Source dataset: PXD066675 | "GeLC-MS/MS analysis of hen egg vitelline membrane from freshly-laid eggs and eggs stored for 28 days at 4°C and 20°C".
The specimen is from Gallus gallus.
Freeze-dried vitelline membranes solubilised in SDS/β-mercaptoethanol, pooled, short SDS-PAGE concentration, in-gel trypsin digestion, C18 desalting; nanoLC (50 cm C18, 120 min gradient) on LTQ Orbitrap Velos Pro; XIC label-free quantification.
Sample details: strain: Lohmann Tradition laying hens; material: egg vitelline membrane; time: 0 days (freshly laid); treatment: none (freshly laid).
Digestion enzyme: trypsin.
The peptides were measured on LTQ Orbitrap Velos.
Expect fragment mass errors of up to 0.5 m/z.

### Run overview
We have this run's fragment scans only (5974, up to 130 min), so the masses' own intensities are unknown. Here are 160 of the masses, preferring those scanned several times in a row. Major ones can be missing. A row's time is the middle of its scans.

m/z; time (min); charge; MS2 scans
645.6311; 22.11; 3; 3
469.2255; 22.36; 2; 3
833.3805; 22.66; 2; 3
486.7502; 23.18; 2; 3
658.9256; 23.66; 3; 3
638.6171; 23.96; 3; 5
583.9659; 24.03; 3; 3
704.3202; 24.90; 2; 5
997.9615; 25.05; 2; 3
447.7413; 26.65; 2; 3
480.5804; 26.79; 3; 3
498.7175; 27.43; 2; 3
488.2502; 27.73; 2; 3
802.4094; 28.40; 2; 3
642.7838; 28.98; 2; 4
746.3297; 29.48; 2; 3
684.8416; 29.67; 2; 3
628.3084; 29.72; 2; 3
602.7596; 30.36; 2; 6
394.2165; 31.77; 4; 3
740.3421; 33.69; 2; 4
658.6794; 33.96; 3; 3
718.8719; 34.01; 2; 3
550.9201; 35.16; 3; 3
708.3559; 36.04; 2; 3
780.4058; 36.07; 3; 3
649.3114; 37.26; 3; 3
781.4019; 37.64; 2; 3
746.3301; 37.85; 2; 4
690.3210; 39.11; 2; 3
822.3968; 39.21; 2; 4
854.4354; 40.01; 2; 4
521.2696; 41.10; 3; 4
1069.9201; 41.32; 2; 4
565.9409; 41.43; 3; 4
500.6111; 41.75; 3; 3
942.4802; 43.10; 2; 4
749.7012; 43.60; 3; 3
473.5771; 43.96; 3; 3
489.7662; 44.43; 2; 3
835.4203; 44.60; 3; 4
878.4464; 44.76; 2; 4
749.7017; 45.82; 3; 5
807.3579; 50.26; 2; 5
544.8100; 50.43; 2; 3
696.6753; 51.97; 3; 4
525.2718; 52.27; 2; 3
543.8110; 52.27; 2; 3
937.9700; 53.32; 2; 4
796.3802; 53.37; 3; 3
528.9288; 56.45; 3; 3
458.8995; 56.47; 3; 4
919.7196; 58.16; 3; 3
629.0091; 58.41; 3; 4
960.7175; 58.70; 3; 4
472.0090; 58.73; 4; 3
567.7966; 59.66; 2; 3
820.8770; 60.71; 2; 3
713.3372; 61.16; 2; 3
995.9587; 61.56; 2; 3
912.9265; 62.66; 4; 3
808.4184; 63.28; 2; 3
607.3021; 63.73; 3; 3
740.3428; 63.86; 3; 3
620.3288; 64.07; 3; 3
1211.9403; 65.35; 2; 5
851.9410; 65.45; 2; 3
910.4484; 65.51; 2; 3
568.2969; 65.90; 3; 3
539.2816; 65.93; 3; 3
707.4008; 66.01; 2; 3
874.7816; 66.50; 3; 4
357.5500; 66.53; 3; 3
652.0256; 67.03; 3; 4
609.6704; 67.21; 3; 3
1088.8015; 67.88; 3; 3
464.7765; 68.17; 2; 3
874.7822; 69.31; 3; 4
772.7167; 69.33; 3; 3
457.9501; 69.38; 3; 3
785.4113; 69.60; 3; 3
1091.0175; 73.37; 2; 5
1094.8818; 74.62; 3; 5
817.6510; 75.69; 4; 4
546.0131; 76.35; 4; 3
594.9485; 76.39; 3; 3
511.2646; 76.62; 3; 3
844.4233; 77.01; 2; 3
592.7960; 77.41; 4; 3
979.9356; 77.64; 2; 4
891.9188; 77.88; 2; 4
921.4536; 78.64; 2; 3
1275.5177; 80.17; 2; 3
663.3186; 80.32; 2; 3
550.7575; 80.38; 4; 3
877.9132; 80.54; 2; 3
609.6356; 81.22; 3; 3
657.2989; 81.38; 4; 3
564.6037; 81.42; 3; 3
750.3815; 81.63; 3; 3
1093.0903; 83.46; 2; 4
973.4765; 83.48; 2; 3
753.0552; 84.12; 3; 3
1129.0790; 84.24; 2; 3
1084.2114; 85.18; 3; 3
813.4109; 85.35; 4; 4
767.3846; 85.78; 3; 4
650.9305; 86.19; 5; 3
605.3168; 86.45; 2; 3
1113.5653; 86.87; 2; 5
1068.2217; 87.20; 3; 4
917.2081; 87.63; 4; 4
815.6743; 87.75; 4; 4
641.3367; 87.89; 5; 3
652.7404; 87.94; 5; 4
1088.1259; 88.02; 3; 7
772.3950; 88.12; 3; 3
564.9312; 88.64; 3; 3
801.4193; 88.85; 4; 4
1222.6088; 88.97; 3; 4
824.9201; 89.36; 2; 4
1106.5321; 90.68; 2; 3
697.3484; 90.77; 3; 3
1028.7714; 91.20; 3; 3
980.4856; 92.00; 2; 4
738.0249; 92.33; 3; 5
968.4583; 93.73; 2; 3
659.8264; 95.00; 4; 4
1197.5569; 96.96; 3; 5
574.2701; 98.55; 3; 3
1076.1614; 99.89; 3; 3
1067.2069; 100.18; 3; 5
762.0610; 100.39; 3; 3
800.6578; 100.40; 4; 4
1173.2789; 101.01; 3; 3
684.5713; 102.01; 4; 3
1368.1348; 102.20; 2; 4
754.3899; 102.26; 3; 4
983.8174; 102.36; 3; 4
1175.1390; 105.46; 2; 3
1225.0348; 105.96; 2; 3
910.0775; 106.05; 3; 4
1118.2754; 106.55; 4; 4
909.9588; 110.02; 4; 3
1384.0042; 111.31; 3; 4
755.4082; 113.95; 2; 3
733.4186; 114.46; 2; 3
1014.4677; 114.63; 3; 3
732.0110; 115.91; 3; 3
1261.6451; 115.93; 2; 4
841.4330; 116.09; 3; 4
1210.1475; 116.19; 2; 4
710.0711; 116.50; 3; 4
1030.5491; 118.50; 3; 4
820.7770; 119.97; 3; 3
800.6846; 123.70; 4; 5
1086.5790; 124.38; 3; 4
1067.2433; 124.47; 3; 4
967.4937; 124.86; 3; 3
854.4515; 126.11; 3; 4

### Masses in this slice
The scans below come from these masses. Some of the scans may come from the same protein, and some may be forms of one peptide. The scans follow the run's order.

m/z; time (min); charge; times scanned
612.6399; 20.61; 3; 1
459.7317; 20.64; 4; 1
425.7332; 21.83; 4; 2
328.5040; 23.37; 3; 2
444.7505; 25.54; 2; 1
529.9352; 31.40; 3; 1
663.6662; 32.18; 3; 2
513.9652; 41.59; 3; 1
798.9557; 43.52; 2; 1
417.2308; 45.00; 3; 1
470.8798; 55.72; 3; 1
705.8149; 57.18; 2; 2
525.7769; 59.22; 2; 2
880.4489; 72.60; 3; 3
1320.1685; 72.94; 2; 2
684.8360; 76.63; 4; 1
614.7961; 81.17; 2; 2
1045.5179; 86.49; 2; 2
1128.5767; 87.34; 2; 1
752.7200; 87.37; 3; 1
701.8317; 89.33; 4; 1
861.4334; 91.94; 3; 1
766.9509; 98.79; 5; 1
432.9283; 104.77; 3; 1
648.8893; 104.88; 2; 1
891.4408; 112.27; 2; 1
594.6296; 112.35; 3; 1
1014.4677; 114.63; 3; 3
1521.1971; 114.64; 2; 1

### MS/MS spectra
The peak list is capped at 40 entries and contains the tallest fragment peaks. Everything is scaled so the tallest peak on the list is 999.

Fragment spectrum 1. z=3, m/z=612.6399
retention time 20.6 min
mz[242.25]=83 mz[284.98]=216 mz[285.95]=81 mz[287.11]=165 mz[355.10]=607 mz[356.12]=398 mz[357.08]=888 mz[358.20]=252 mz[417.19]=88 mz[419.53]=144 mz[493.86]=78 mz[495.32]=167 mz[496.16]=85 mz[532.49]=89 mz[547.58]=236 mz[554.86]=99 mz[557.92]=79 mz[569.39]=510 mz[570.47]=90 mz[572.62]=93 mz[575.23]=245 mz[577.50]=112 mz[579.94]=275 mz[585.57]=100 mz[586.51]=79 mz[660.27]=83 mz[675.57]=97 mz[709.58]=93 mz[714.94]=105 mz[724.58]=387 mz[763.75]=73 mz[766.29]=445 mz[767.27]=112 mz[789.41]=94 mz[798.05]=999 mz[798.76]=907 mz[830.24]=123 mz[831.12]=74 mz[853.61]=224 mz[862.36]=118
Interpreted peaks: 419.53 = y3 | 547.58 = y4 | 675.57 = y5 | 724.58 = y12++ | 798.05 = y13++ | 862.36 = y14++ | 242.25 = b2 | 709.58 = b12++ | 572.62 = b10-H2O++
Best match: IQM(ox)NQSEGKEKQPFR, 0.99

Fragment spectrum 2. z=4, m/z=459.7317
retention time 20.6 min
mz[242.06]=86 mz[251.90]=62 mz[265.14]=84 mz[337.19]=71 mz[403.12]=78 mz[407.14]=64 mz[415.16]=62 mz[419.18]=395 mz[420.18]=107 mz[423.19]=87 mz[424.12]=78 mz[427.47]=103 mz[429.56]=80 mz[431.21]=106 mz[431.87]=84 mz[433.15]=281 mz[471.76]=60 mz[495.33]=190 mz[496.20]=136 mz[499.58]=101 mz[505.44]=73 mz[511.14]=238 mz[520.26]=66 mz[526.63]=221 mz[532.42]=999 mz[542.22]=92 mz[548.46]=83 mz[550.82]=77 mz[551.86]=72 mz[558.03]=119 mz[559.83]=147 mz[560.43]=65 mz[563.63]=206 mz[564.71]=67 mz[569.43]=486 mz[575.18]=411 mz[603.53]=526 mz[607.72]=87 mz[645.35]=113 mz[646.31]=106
Interpreted peaks: 419.18 = y3 | 495.33 = y8++ | 559.83 = y9++ | 603.53 = y10++ | 532.42 = y13+++ | 575.18 = y14+++ | 242.06 = b2 | 645.35 = b11++ | 415.16 = b7-H2O++ | 420.18 = y3 iso1
Best match: IQM(ox)NQSEGKEKQPFR, 0.99

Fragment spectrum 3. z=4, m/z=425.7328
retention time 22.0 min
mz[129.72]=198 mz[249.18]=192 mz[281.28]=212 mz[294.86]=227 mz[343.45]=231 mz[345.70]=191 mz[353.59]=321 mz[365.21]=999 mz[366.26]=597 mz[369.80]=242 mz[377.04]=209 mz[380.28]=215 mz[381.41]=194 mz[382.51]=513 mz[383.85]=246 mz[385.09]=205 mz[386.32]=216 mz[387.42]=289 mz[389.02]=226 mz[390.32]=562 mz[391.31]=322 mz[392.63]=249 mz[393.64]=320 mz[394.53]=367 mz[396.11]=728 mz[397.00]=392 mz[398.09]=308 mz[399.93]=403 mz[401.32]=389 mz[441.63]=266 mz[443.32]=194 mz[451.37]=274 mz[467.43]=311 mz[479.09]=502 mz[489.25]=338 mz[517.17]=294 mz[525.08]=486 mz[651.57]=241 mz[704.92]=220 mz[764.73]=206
Interpreted peaks: 390.32 = y3 | 651.57 = y5 | 489.25 = y8++ | 399.93 = b11+++ | 249.18 = b2-H2O
Best match: EHGKGTNLVLFNDKK, 0.90

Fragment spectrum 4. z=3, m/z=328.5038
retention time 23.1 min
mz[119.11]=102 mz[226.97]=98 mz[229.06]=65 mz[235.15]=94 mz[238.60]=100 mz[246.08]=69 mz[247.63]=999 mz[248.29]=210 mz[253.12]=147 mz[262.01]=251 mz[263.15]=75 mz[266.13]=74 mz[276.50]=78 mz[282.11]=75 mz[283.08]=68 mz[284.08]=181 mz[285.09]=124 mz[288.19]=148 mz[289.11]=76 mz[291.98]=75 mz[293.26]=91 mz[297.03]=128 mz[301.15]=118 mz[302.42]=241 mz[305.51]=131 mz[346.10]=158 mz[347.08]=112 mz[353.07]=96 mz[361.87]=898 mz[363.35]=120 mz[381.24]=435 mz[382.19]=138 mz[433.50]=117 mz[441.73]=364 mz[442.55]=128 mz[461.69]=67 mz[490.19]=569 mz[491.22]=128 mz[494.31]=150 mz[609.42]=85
Interpreted peaks: 284.08 = y2 | 381.24 = y3 | 494.31 = y4 | 247.63 = y4++ | 609.42 = y5 | 305.51 = y5++ | 361.87 = y6++ | 441.73 = y7++ | 262.01 = b2 | 490.19 = b4 | 246.08 = b4++ | 302.42 = b5++ | 266.13 = y2-H2O | 293.26 = b5-H2O++ | 382.19 = y3 iso1 | 491.22 = b4 iso1
Best match: TC(cam)IDLPHK, 0.99

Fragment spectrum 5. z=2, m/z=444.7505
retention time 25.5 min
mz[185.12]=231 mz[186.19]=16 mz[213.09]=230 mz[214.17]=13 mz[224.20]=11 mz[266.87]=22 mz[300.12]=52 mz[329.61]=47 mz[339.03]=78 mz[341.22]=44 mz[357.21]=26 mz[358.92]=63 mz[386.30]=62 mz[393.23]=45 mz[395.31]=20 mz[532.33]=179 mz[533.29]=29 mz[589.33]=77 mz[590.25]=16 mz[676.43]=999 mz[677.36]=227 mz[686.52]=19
Interpreted peaks: 532.33 = y4 | 266.87 = y4++ | 589.33 = y5 | 676.43 = y6 | 395.31 = y7++ | 213.09 = b2 | 300.12 = b3 | 357.21 = b4 | 386.30 = y7-H2O++ | 185.12 = a2 | 590.25 = y5 iso1 | 677.36 = y6 iso1
Best match: VISGPPYR, 0.80; or something else, 0.20

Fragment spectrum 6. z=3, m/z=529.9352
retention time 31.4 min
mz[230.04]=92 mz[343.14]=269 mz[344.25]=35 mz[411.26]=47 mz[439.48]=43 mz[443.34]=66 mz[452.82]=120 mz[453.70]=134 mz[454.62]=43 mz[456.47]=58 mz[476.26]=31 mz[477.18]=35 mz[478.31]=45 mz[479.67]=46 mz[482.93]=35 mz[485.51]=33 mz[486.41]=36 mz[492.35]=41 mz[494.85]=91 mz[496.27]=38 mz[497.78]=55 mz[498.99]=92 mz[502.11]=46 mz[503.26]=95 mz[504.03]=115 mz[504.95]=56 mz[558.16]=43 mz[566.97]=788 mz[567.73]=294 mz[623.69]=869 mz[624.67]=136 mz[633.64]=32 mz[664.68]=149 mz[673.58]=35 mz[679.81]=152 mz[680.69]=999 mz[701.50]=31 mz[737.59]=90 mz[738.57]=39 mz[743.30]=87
Interpreted peaks: 566.97 = y9++ | 623.69 = y10++ | 679.81 = y11++ | 453.70 = y11+++ | 737.59 = y12++ | 230.04 = b2 | 343.14 = b3 | 452.82 = y7++ or b8++
Best match: NDLILDGYKM(ox)HPR, 0.90

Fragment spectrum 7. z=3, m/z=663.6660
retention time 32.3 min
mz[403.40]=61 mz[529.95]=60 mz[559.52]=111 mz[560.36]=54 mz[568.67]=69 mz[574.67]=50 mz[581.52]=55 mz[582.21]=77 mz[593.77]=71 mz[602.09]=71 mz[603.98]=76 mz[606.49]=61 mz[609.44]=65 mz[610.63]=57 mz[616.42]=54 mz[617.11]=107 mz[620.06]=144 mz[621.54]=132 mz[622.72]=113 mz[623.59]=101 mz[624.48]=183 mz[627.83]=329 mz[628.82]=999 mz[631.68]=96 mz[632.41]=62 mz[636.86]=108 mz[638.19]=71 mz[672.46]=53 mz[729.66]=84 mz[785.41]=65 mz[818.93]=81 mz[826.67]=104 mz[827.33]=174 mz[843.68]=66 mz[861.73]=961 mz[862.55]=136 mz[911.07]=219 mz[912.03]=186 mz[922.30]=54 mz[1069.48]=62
Interpreted peaks: 559.52 = y5 | 672.46 = y6 | 729.66 = y7 | 826.67 = y8 | 632.41 = y11++ | 861.73 = y15++ | 911.07 = y16++ | 922.30 = b17++ | 560.36 = y5 iso1
Best match: APVSTNRYC(cam)NPGISEPVK, 0.90

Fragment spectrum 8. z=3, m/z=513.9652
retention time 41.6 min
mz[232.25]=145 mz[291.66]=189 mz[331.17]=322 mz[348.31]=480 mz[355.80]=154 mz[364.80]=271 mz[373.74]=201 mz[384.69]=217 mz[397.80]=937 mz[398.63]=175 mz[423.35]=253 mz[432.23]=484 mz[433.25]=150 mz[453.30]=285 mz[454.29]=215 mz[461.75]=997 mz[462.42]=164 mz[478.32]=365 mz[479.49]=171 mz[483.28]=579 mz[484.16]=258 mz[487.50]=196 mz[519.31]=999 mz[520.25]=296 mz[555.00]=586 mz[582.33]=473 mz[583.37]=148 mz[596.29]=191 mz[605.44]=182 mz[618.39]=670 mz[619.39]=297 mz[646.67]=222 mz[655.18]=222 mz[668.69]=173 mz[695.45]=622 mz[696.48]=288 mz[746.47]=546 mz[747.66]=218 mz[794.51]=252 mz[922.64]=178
Interpreted peaks: 232.25 = y2 | 331.17 = y3 | 432.23 = y4 | 519.31 = y5 | 618.39 = y6 | 746.47 = y7 | 373.74 = y7++ | 423.35 = y8++ | 582.33 = b5 | 291.66 = b5++ | 695.45 = b6 | 348.31 = b6++ | 794.51 = b7 | 397.80 = b7++ | 922.64 = b8 | 461.75 = b8++ | 555.00 = b10++ | 605.44 = b11++ | 655.18 = b12++ | 364.80 = y7-H2O++ | 433.25 = y4 iso1 | 520.25 = y5 iso1 | 583.37 = b5 iso1 | 619.39 = y6 iso1 | 696.48 = b6 iso1 | 747.66 = y7 iso1
Best match: KEPVQIVQVSTVGR, 0.99

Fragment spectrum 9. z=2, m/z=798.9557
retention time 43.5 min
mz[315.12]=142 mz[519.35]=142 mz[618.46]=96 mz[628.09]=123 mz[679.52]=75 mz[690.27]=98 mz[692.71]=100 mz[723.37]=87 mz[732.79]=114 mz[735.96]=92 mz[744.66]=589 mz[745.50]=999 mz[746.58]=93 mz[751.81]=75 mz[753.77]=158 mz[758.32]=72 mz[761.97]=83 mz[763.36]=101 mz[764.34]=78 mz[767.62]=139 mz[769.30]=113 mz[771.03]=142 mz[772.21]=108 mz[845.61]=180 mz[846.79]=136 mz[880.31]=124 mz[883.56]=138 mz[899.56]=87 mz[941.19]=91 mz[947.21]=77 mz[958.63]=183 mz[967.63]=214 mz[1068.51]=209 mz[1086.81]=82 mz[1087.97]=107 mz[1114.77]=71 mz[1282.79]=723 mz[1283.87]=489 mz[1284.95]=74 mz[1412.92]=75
Interpreted peaks: 519.35 = y5 | 618.46 = y6 | 845.61 = y8 | 958.63 = y9 | 1086.81 = y10 | 1282.79 = y12 | 315.12 = b3 | 1283.87 = y12 iso1
Best match: GKEPVQIVQVSTVGR, 0.99

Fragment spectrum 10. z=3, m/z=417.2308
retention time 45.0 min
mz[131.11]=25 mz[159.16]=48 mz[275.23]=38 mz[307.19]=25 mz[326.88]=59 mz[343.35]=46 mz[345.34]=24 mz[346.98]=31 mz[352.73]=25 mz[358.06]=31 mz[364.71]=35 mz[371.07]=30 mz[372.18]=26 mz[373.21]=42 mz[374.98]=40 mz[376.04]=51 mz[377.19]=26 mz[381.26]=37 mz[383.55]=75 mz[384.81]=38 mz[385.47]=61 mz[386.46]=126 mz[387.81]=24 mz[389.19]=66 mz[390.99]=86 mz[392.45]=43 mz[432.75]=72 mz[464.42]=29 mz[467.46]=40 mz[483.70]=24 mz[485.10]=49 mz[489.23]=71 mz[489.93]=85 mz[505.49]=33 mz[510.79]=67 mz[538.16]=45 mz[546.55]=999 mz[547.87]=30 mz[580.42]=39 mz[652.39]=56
Interpreted peaks: 275.23 = y2 | 652.39 = y5 | 432.75 = y7++ | 546.55 = y9++ | 159.16 = b2 | 580.42 = b6-H2O | 131.11 = a2
Best match: GTNLVLFN(deam)DKK, 0.95

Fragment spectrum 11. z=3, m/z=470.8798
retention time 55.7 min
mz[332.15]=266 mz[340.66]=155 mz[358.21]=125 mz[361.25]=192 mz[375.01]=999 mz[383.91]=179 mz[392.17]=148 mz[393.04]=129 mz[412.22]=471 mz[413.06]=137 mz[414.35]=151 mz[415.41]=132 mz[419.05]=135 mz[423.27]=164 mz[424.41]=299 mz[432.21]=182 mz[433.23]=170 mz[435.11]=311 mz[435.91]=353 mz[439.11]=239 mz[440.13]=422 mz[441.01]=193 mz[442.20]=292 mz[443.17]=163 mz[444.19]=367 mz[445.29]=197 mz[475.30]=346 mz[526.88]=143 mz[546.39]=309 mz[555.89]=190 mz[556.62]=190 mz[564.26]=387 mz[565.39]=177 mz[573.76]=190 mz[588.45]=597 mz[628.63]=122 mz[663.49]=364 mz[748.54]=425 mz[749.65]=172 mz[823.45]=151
Interpreted peaks: 361.25 = y2 | 475.30 = y3 | 588.45 = y4 | 748.54 = y5 | 375.01 = y5++ | 424.41 = y6++ | 564.26 = b6 | 663.49 = b7 | 332.15 = b7++ | 823.45 = b8 | 412.22 = b8++ | 565.39 = b6 iso1 | 749.65 = y5 iso1
Best match: SC(cam)STAGVC(cam)INWR, 0.99

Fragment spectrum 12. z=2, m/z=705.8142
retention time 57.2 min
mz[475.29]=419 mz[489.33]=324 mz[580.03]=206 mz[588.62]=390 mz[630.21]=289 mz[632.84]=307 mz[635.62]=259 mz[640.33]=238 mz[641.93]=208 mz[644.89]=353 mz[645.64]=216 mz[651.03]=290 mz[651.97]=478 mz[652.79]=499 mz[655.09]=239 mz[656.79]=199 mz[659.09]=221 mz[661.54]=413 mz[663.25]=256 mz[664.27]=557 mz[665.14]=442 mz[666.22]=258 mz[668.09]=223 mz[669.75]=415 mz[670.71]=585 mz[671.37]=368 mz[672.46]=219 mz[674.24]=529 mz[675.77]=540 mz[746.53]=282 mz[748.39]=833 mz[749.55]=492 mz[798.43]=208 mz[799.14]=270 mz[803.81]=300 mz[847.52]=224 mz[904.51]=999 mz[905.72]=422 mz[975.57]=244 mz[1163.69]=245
The same neutral mass as scan 11, in a different charge state. The peaks in common include that scan's b7, y3, y4 and y5.
Interpreted peaks: 475.29 = y3 | 588.62 = y4 | 748.39 = y5 | 847.52 = y6 | 904.51 = y7 | 975.57 = y8 | 1163.69 = y10 | 663.25 = b7 | 749.55 = y5 iso1
Best match: SC(cam)STAGVC(cam)INWR, 0.99

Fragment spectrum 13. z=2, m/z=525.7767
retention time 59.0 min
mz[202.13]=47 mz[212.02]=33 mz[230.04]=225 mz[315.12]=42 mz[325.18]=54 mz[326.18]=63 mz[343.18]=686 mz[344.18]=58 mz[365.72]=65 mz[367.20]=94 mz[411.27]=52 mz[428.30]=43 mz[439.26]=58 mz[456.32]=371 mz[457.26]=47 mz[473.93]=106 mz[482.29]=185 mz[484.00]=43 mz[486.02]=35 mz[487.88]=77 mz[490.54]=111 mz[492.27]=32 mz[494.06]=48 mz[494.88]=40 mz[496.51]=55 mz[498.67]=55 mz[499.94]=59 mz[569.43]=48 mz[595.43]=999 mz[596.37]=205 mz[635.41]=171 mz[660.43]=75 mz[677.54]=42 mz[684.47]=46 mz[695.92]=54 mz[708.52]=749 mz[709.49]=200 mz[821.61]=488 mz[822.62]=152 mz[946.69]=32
Relative to scan 6, this peptide measures about 537.24 Da lighter. Recurring here: scan 6's b2 and b3. Moved by the same mass, divided by the ion's charge: scan 6's y11++ to 411.27 (y7++ here).
Interpreted peaks: 367.20 = y3 | 482.29 = y4 | 595.43 = y5 | 708.52 = y6 | 821.61 = y7 | 411.27 = y7++ | 230.04 = b2 | 343.18 = b3 | 456.32 = b4 | 569.43 = b5 | 684.47 = b6 | 212.02 = b2-H2O | 325.18 = b3-H2O | 326.18 = b3-NH3 | 439.26 = b4-NH3 | 202.13 = a2 | 315.12 = a3 | 428.30 = a4 | 457.26 = b4 iso1 | 596.37 = y5 iso1 | 709.49 = y6 iso1 | 822.62 = y7 iso1
Best match: NDLILDGYK, 0.99

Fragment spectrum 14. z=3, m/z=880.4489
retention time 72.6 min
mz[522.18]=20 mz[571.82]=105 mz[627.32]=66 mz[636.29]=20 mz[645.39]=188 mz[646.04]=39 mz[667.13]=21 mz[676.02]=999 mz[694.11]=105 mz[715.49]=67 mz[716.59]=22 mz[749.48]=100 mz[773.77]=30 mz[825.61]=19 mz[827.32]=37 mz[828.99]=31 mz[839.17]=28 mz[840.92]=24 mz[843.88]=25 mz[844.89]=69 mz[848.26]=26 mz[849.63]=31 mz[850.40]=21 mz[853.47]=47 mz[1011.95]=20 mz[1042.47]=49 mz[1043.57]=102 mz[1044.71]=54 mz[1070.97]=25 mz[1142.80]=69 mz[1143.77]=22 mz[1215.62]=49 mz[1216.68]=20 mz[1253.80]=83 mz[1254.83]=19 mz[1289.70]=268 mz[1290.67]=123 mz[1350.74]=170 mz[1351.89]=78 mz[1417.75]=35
Interpreted peaks: 1253.80 = y11 | 627.32 = y11++ | 1350.74 = y12 | 676.02 = y12++ | 749.48 = y13++ | 1043.57 = b10 | 1142.80 = b11 | 571.82 = b11++ | 1289.70 = b12 | 645.39 = b12++ | 694.11 = b13++ | 1042.47 = y9-NH3 | 1044.71 = b10 iso1 | 1143.77 = b11 iso1 | 1254.83 = y11 iso1 | 1290.67 = b12 iso1 | 1351.89 = y12 iso1
Best match: ASNARPPSVYVFPPPTEQLNGNQR, 0.90

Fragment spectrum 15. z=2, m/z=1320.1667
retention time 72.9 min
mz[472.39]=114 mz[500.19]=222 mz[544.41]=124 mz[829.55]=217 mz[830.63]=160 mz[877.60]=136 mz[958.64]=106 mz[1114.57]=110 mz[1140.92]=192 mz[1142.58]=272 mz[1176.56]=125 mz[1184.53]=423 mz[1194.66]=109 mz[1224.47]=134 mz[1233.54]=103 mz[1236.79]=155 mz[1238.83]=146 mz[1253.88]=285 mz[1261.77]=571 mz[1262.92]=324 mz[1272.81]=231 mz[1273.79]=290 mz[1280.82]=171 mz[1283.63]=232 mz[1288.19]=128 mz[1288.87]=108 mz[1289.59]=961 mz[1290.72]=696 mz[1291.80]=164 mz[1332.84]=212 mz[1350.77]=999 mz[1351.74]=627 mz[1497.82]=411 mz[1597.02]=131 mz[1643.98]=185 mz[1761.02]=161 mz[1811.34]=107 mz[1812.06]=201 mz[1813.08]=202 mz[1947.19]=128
Same neutral mass as scan 14, in a different charge state and at about the same time. Recurring here: that scan's b11, b12, y11 and y12.
Interpreted peaks: 829.55 = y7 | 958.64 = y8 | 1253.88 = y11 | 1350.77 = y12 | 1497.82 = y13 | 1597.02 = y14 | 1184.53 = y21++ | 500.19 = b5 | 1142.58 = b11 | 1289.59 = b12 | 1236.79 = y11-NH3 | 1332.84 = y12-H2O | 1272.81 = b12-NH3 | 472.39 = a5 | 1114.57 = a11 | 1261.77 = a12 | 1290.72 = b12 iso1 | 1351.74 = y12 iso1
Best match: ASNARPPSVYVFPPPTEQLNGNQR, 0.90

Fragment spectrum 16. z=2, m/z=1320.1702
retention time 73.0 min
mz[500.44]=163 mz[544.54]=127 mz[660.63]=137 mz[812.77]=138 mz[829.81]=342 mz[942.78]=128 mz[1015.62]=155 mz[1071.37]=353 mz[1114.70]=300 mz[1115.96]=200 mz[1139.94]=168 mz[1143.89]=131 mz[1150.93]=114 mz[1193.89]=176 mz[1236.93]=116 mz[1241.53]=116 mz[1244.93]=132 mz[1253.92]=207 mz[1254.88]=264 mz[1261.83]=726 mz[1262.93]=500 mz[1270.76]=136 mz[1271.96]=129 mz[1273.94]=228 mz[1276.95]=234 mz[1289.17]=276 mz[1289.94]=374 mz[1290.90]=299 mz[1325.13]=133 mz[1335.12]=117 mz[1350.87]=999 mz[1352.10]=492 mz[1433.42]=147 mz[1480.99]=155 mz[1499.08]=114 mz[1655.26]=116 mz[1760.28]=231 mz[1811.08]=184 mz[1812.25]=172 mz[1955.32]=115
Same neutral mass as scan 14, in a different charge state and at about the same time. Recurring here: that scan's b12, y11 and y12.
Interpreted peaks: 829.81 = y7 | 1253.92 = y11 | 1350.87 = y12 | 1760.28 = y15 | 1241.53 = y22++ | 500.44 = b5 | 1289.94 = b12 | 1811.08 = b17 | 1236.93 = y11-NH3 | 1480.99 = y13-NH3 | 1015.62 = a10 | 1114.70 = a11 | 1139.94 = y20-H2O++ or y10-NH3 | 1290.90 = b12 iso1 | 1812.25 = b17 iso1
Best match: ASNARPPSVYVFPPPTEQLNGNQR, 0.90

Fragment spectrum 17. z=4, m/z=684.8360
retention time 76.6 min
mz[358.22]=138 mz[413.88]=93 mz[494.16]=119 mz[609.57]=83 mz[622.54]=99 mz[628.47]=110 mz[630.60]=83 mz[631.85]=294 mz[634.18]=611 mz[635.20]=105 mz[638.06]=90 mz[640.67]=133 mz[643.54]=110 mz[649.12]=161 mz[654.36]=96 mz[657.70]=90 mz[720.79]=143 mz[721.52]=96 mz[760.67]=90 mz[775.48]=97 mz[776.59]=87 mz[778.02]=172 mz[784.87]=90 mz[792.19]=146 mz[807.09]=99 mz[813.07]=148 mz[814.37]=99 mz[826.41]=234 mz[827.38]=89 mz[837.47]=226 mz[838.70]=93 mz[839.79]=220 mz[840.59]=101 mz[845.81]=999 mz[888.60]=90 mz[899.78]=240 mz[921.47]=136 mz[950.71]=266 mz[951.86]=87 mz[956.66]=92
Interpreted peaks: 494.16 = y4 | 826.41 = y7 | 720.79 = y13++ | 784.87 = y14++ | 950.71 = y17++ | 634.18 = y17+++ | 845.81 = y23+++ | 837.47 = b8 | 899.78 = b17++ | 827.38 = y7 iso1
Best match: TTVVVHVTPSFQGKVC(cam)GLC(cam)GDFDGR, 0.90

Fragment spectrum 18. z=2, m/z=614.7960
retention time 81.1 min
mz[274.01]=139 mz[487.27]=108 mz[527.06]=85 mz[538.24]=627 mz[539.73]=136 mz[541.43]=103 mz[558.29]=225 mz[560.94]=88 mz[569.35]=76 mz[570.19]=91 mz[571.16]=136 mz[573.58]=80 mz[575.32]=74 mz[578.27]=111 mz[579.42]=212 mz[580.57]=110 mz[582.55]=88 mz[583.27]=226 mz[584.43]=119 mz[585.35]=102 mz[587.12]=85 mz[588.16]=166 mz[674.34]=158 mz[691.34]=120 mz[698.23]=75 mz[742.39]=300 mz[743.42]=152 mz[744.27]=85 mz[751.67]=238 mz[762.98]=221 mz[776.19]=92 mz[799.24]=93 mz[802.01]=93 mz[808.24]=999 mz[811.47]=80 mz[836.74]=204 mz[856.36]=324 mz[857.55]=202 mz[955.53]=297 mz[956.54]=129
Interpreted peaks: 538.24 = y4 | 742.39 = y6 | 856.36 = y7 | 955.53 = y8 | 558.29 = y9++ | 274.01 = b2 | 487.27 = b4 | 691.34 = b6 | 674.34 = b6-NH3 | 743.42 = y6 iso1 | 857.55 = y7 iso1 | 956.54 = y8 iso1
Best match: LC(cam)VNGFPFM(ox)K, 0.99

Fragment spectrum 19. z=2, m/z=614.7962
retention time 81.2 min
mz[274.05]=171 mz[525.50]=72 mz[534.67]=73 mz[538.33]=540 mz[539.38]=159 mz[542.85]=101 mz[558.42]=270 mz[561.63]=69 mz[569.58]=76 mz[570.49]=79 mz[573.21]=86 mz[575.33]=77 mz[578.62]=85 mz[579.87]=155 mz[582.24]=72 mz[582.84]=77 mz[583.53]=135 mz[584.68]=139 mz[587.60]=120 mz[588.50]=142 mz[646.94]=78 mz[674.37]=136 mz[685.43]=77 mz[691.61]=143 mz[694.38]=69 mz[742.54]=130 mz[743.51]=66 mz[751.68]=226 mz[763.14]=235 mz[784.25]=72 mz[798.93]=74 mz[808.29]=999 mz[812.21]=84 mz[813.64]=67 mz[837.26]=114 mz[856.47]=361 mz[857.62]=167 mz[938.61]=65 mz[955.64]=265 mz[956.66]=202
Same precursor as scan 18 and at about the same time. Shared peaks include scan 18's b2, b6, y4, y6, y7, y8 and y9++.
Interpreted peaks: 538.33 = y4 | 685.43 = y5 | 742.54 = y6 | 856.47 = y7 | 955.64 = y8 | 558.42 = y9++ | 274.05 = b2 | 691.61 = b6 | 938.61 = y8-NH3 | 674.37 = b6-NH3 | 539.38 = y4 iso1 | 743.51 = y6 iso1 | 857.62 = y7 iso1 | 956.66 = y8 iso1
Best match: LC(cam)VNGFPFM(ox)K, 0.99

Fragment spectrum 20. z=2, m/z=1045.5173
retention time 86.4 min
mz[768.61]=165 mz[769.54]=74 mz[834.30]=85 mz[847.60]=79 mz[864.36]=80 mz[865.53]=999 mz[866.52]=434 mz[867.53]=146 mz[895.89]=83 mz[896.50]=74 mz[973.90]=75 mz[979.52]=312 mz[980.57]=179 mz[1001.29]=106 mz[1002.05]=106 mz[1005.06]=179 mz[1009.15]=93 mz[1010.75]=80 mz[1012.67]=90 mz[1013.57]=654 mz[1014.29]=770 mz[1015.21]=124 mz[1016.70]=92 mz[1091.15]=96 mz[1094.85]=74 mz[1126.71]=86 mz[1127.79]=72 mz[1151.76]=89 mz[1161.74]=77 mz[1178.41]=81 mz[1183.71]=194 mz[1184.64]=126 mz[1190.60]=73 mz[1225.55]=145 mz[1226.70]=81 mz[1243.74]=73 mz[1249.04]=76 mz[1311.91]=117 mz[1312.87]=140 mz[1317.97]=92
Interpreted peaks: 768.61 = y6 | 865.53 = y7 | 979.52 = y8 | 1126.71 = y9 | 1183.71 = y10 | 1225.55 = b11 | 847.60 = y7-H2O | 769.54 = y6 iso1 | 866.52 = y7 iso1 | 980.57 = y8 iso1 | 1127.79 = y9 iso1 | 1184.64 = y10 iso1 | 1226.70 = b11 iso1
Best match: LSVTC(cam)M(ox)AQGFNPPHLFVR, 0.90

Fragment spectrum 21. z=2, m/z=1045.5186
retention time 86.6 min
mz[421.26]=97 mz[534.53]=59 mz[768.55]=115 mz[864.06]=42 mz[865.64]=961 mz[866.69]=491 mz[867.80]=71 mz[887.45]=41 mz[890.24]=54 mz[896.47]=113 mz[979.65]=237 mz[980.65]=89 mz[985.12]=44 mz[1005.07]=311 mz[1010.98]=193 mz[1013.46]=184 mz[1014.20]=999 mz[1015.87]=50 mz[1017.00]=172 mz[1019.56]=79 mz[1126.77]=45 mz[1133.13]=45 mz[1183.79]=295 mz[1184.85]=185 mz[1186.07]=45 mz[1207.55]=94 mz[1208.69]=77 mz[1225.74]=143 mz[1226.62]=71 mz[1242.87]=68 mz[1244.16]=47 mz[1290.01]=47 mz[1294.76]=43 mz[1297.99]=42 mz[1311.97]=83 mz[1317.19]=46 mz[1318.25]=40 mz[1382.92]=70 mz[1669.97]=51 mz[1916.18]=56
Same precursor as scan 20 and at about the same time. Shared peaks include scan 20's b11, y6, y7, y8, y9 and y10.
Interpreted peaks: 421.26 = y3 | 534.53 = y4 | 768.55 = y6 | 865.64 = y7 | 979.65 = y8 | 1126.77 = y9 | 1183.79 = y10 | 1311.97 = y11 | 1382.92 = y12 | 1225.74 = b11 | 1669.97 = b15 | 1916.18 = b17 | 1207.55 = b11-H2O | 866.69 = y7 iso1 | 980.65 = y8 iso1 | 1184.85 = y10 iso1 | 1226.62 = b11 iso1
Best match: LSVTC(cam)M(ox)AQGFNPPHLFVR, 0.99

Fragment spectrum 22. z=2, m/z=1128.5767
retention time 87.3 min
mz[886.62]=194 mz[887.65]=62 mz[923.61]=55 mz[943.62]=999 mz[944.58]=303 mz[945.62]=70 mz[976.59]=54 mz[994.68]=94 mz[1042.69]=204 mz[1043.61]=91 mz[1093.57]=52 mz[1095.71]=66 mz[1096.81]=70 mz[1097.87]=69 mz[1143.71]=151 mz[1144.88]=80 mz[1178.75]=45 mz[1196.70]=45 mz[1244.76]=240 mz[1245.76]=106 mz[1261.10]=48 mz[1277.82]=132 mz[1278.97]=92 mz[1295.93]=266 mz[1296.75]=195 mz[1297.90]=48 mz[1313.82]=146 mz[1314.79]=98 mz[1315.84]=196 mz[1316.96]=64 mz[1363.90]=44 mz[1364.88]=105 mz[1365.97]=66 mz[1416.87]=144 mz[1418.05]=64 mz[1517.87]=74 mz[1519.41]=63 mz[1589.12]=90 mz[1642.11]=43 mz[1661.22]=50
Interpreted peaks: 886.62 = y8 | 943.62 = y9 | 1042.69 = y10 | 1143.71 = y11 | 1244.76 = y12 | 1315.84 = y13 | 1416.87 = y14 | 1517.87 = y15 | 1589.12 = y16 | 1313.82 = b15 | 1642.11 = y17-H2O | 923.61 = b11-H2O | 994.68 = b12-H2O | 1095.71 = b13-H2O | 1196.70 = b14-H2O | 887.65 = y8 iso1 | 944.58 = y9 iso1 | 1043.61 = y10 iso1 | 1144.88 = y11 iso1 | 1245.76 = y12 iso1 | 1314.79 = b15 iso1 | 1316.96 = y13 iso1 | 1418.05 = y14 iso1
Best match: NGSPVAAAATTATTVGPEVVAESR, 0.90

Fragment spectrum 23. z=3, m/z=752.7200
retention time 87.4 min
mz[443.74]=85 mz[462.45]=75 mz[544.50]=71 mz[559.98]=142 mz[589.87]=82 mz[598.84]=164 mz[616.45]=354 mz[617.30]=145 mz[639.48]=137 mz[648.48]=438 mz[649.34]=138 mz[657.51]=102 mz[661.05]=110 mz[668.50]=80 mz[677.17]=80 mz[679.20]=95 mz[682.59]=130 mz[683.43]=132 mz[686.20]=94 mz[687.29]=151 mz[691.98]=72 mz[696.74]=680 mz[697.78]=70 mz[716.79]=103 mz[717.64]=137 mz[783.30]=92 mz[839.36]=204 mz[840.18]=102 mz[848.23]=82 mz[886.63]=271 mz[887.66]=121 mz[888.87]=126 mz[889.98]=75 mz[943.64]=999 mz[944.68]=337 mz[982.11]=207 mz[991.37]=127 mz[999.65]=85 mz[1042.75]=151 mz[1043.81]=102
Same neutral mass as scan 22, in a different charge state and at about the same time. The peaks in common include that scan's y8, y9 and y10.
Interpreted peaks: 462.45 = y4 | 886.63 = y8 | 943.64 = y9 | 1042.75 = y10 | 999.65 = y21++ | 668.50 = b8 | 657.51 = b15++ | 686.20 = b16++ | 544.50 = y5-NH3 | 648.48 = b15-H2O++ | 677.17 = b16-H2O++ | 887.66 = y8 iso1 | 944.68 = y9 iso1 | 1043.81 = y10 iso1
Best match: NGSPVAAAATTATTVGPEVVAESR, 0.90

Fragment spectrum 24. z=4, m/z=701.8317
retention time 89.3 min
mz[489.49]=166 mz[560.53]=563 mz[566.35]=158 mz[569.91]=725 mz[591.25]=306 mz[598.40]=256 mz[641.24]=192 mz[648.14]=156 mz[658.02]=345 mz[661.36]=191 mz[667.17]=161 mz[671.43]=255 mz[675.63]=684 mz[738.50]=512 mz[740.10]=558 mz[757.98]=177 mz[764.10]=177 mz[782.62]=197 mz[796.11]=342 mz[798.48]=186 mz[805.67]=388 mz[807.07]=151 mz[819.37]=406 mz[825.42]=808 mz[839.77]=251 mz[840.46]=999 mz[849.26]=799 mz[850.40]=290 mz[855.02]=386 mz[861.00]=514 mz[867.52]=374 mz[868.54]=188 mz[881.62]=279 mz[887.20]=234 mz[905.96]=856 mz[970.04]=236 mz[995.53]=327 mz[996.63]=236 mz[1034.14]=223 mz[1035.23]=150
Interpreted peaks: 591.25 = y5 | 738.50 = y6 | 867.52 = y7 | 995.53 = y8 | 675.63 = b12++ | 740.10 = b13++ | 805.67 = b14++ | 849.26 = b15++ | 757.98 = b20+++ | 796.11 = b21+++ | 868.54 = y7 iso1 | 996.63 = y8 iso1
Best match: SRNDFTTRGQSVEMSIQEFGNSWK, 0.99

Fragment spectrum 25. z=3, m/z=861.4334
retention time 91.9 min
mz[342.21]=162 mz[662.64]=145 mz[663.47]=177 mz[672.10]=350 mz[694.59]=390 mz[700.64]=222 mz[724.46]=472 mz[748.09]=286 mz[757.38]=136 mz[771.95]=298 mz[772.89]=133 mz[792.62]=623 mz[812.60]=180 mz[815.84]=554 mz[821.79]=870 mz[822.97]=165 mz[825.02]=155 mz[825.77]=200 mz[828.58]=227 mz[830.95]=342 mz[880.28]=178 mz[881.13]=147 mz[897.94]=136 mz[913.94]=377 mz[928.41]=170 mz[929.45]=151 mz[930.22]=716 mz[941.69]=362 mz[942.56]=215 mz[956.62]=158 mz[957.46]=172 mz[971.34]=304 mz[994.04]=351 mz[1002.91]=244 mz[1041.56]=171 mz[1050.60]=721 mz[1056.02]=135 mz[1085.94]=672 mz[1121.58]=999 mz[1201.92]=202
Interpreted peaks: 342.21 = y2 | 757.38 = y7 | 941.69 = y9 | 672.10 = b14++ | 771.95 = b16++ | 821.79 = b17++ | 913.94 = b19++ | 971.34 = b20++ | 700.64 = b22+++ | 1085.94 = b23++ | 724.46 = b23+++ | 1121.58 = b24++ | 748.09 = b24+++ | 942.56 = y9 iso1
Best match: SVDRASGKASAVNVSLVLADSAAAC(cam)Y, 0.90

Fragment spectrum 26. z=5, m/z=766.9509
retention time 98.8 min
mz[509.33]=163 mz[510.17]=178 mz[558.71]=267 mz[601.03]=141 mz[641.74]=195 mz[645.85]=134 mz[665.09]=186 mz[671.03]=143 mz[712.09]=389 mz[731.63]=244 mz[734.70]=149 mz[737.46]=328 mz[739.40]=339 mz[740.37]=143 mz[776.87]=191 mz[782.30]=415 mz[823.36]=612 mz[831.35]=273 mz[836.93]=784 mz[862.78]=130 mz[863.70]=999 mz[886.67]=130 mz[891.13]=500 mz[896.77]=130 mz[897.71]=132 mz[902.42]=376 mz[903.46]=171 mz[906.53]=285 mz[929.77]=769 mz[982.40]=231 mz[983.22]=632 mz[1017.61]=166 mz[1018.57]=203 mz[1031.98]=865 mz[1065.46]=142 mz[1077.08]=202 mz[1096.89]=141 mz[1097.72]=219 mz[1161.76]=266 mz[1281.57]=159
Interpreted peaks: 902.42 = y8 | 671.03 = y11++ | 712.09 = y17+++ | 782.30 = y19+++ | 891.13 = y21+++ | 1096.89 = y26+++ | 739.40 = b7 | 831.35 = b20+++ | 1018.57 = y16++ or a9 | 740.37 = b7 iso1 | 903.46 = y8 iso1
Best match: TPAIC(cam)PVFC(cam)DYYNPPDKHEWFYKPC(cam)GAPC(cam)LK, 0.90

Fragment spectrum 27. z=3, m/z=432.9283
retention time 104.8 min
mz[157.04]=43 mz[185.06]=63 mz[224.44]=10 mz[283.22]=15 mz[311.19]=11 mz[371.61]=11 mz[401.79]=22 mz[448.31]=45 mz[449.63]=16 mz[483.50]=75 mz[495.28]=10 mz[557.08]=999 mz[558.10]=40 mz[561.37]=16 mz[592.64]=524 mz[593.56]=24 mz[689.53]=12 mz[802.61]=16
Interpreted peaks: 448.31 = y4 | 561.37 = y5 | 689.53 = y6 | 802.61 = y7 | 401.79 = y7++ | 483.50 = y8++ | 557.08 = y9++ | 592.64 = y10++ | 185.06 = b2 | 495.28 = b4 | 157.04 = a2
Best match: LAFYIKLPFGK, 0.99

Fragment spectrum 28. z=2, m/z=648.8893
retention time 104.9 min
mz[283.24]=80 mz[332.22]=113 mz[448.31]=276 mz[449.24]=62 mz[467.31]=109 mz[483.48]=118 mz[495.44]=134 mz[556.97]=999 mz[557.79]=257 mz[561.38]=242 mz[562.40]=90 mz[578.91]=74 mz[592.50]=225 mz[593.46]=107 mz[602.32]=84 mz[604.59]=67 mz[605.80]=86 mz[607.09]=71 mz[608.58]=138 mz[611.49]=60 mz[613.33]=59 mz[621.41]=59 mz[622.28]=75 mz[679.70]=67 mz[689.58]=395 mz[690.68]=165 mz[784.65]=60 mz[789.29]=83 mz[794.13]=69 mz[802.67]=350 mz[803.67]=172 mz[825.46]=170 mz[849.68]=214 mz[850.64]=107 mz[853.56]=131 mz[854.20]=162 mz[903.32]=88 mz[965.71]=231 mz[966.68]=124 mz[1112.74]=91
Same neutral mass as scan 27, in a different charge state and at about the same time. Shared peaks include that scan's b4, y4, y5, y6, y7, y8++, y9++ and y10++.
Interpreted peaks: 448.31 = y4 | 561.38 = y5 | 689.58 = y6 | 802.67 = y7 | 965.71 = y8 | 483.48 = y8++ | 1112.74 = y9 | 556.97 = y9++ | 592.50 = y10++ | 332.22 = b3 | 495.44 = b4 | 608.58 = b5 | 849.68 = b7 | 784.65 = y7-H2O | 467.31 = a4 | 449.24 = y4 iso1 | 562.40 = y5 iso1 | 690.68 = y6 iso1 | 803.67 = y7 iso1 | 850.64 = b7 iso1 | 966.68 = y8 iso1
Best match: LAFYIKLPFGK, 0.99

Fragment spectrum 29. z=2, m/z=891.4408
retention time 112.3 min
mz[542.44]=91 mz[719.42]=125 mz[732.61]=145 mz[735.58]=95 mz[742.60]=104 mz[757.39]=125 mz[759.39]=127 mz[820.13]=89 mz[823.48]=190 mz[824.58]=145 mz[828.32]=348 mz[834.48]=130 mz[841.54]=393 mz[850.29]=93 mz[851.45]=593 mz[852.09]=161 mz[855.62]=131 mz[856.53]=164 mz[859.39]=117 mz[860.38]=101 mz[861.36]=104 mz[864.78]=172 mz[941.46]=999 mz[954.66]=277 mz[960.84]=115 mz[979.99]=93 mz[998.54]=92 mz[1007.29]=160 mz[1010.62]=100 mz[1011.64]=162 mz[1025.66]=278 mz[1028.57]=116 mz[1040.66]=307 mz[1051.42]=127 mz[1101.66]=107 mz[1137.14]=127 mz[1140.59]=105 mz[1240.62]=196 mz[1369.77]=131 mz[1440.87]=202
Interpreted peaks: 757.39 = y7 | 828.32 = y8 | 941.46 = y9 | 1040.66 = y10 | 1240.62 = y12 | 542.44 = b6 | 742.60 = b8 | 841.54 = b9 | 954.66 = b10 | 1025.66 = b11 | 1140.59 = b12 | 1369.77 = b15 | 1440.87 = b16 | 823.48 = b9-H2O
Best match: ASAVNVSLVLADSAAAC(cam)Y, 0.90

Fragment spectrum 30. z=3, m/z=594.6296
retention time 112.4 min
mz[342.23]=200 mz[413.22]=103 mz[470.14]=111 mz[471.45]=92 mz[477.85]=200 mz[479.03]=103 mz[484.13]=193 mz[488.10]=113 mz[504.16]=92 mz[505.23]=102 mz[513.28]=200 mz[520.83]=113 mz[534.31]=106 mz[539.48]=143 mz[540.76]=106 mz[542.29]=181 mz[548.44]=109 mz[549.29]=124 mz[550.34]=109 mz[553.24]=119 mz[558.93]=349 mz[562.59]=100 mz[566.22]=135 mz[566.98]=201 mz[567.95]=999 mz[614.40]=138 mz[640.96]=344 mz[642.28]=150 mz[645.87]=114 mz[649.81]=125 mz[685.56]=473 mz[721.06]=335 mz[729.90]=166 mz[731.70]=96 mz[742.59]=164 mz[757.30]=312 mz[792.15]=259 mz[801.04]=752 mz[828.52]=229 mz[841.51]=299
Same neutral mass as scan 29, at another charge and at about the same time. The peaks in common include scan 29's b6, b8, b9, y7 and y8.
Interpreted peaks: 342.23 = y2 | 413.22 = y3 | 484.13 = y4 | 642.28 = y6 | 757.30 = y7 | 828.52 = y8 | 542.29 = b6 | 742.59 = b8 | 841.51 = b9 | 477.85 = b10++ | 513.28 = b11++ | 614.40 = b13++ | 649.81 = b14++ | 685.56 = b15++ | 721.06 = b16++ | 801.04 = b17++ | 640.96 = b14-H2O++
Best match: ASAVNVSLVLADSAAAC(cam)Y, 0.99

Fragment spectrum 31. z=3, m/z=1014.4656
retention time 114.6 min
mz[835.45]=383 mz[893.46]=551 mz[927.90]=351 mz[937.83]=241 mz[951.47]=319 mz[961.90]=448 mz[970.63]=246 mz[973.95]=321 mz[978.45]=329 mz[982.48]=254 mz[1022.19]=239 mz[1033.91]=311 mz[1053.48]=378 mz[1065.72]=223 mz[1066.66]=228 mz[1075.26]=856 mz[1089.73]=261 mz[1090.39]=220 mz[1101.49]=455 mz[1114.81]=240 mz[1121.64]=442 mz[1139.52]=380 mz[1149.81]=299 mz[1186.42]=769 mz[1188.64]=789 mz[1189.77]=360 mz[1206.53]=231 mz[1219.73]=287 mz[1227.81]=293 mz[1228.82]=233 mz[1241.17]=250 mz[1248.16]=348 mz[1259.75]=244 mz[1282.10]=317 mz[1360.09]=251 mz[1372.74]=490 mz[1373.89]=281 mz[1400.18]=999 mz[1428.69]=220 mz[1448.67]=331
Interpreted peaks: 1121.64 = y9 | 835.45 = y14++ | 927.90 = y16++ | 1075.26 = y19++ | 1139.52 = y20++ | 1241.17 = y22++ | 893.46 = b8 | 1188.64 = b11 | 1259.75 = b12 | 1372.74 = b13 | 1089.73 = b20++ | 1219.73 = b22++ | 1189.77 = b11 iso1 | 1373.89 = b13 iso1
Best match: TAC(cam)DLGFQPVVAISEDGC(cam)C(cam)PIFSC(cam)IPK, 0.90

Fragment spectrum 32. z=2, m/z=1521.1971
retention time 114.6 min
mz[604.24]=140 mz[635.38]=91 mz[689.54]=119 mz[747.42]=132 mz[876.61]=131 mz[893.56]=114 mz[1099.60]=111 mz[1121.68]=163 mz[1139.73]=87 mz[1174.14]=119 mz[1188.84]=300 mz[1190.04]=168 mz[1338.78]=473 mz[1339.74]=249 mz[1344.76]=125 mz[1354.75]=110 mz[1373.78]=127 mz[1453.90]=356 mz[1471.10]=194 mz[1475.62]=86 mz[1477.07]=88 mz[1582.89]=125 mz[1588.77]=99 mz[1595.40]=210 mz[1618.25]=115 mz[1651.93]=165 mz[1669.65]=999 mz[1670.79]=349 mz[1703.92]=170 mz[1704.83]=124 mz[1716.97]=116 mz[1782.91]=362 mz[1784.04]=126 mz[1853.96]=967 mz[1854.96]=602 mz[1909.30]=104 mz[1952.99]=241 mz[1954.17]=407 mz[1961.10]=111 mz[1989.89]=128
The same neutral mass as scan 31, at another charge and at about the same time. The peaks in common include scan 31's b8, b11 and y9.
Interpreted peaks: 604.24 = y5 | 1121.68 = y9 | 1338.78 = y11 | 1453.90 = y12 | 1582.89 = y13 | 1669.65 = y14 | 1782.91 = y15 | 1853.96 = y16 | 1952.99 = y17 | 1471.10 = y26++ | 893.56 = b8 | 1188.84 = b11 | 1588.77 = b15 | 1703.92 = b16 | 1651.93 = y14-H2O | 747.42 = b7-H2O | 876.61 = b8-NH3 | 1354.75 = b13-H2O | 1344.76 = a13 | 1190.04 = b11 iso1 | 1339.74 = y11 iso1 | 1670.79 = y14 iso1 | 1704.83 = b16 iso1 | 1784.04 = y15 iso1 | 1854.96 = y16 iso1
Best match: TAC(cam)DLGFQPVVAISEDGC(cam)C(cam)PIFSC(cam)IPK, 0.90

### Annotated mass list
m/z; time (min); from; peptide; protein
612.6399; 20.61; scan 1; IQM(ox)NQSEGKEKQPFR; Ig mu chain C region (P01875)
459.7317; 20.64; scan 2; IQM(ox)NQSEGKEKQPFR; Ig mu chain C region (P01875)
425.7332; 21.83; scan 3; EHGKGTNLVLFNDKK; MUC5B
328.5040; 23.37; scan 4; TC(cam)IDLPHK; MUC5B
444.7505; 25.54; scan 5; VISGPPYR (uncertain); Ig mu chain C region (P01875), if the peptide is right
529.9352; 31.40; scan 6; NDLILDGYKM(ox)HPR; MUC5B
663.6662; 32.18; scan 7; APVSTNRYC(cam)NPGISEPVK; MUC5B
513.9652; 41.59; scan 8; KEPVQIVQVSTVGR; MUC5B
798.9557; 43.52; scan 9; GKEPVQIVQVSTVGR; MUC5B
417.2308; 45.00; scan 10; GTNLVLFN(deam)DKK; MUC5B
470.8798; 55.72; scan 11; SC(cam)STAGVC(cam)INWR; MUC5B
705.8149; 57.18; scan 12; SC(cam)STAGVC(cam)INWR; MUC5B
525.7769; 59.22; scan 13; NDLILDGYK; MUC5B
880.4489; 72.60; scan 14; ASNARPPSVYVFPPPTEQLNGNQR; Ig mu chain C region (P01875)
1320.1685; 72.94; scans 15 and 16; ASNARPPSVYVFPPPTEQLNGNQR; Ig mu chain C region (P01875)
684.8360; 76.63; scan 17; TTVVVHVTPSFQGKVC(cam)GLC(cam)GDFDGR; MUC5B
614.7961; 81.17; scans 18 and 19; LC(cam)VNGFPFM(ox)K; MUC5B
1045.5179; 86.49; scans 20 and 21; LSVTC(cam)M(ox)AQGFNPPHLFVR; Ig mu chain C region (P01875)
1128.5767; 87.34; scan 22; NGSPVAAAATTATTVGPEVVAESR; Ig mu chain C region (P01875)
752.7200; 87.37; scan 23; NGSPVAAAATTATTVGPEVVAESR; Ig mu chain C region (P01875)
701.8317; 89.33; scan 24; SRNDFTTRGQSVEMSIQEFGNSWK; MUC5B
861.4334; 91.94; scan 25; SVDRASGKASAVNVSLVLADSAAAC(cam)Y; Ig mu chain C region (P01875)
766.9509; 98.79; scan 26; TPAIC(cam)PVFC(cam)DYYNPPDKHEWFYKPC(cam)GAPC(cam)LK; MUC5B
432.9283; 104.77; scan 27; LAFYIKLPFGK; MUC5B
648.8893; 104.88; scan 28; LAFYIKLPFGK; MUC5B
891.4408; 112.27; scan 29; ASAVNVSLVLADSAAAC(cam)Y; Ig mu chain C region (P01875)
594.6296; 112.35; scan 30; ASAVNVSLVLADSAAAC(cam)Y; Ig mu chain C region (P01875)
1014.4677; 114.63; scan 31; TAC(cam)DLGFQPVVAISEDGC(cam)C(cam)PIFSC(cam)IPK; MUC5B
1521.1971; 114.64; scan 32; TAC(cam)DLGFQPVVAISEDGC(cam)C(cam)PIFSC(cam)IPK; MUC5B

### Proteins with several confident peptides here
- Scans 1, 2, 14, 15, 16, 20, 21, 22, 23, 25, 29 and 30: 6 peptides of Ig mu chain C region (P01875). These scans cover residues 70-84, 151-174, 316-357 and 421-446 of its 446 residues. Scan 5 may belong here too.
- Scans 3, 4, 6, 7, 8, 9, 10, 11, 12, 13, 17, 18, 19, 24, 26, 27, 28, 31 and 32: 15 peptides of Mucin-5B (MUC5B, Q98UI9). These scans cover residues 21-35, 175-187, 979-1027, 1105-1147, 1405-1414, 1505-1519, 1554-1564, 1604-1621, 1843-1869 and 2009-2016 of its 2108 residues.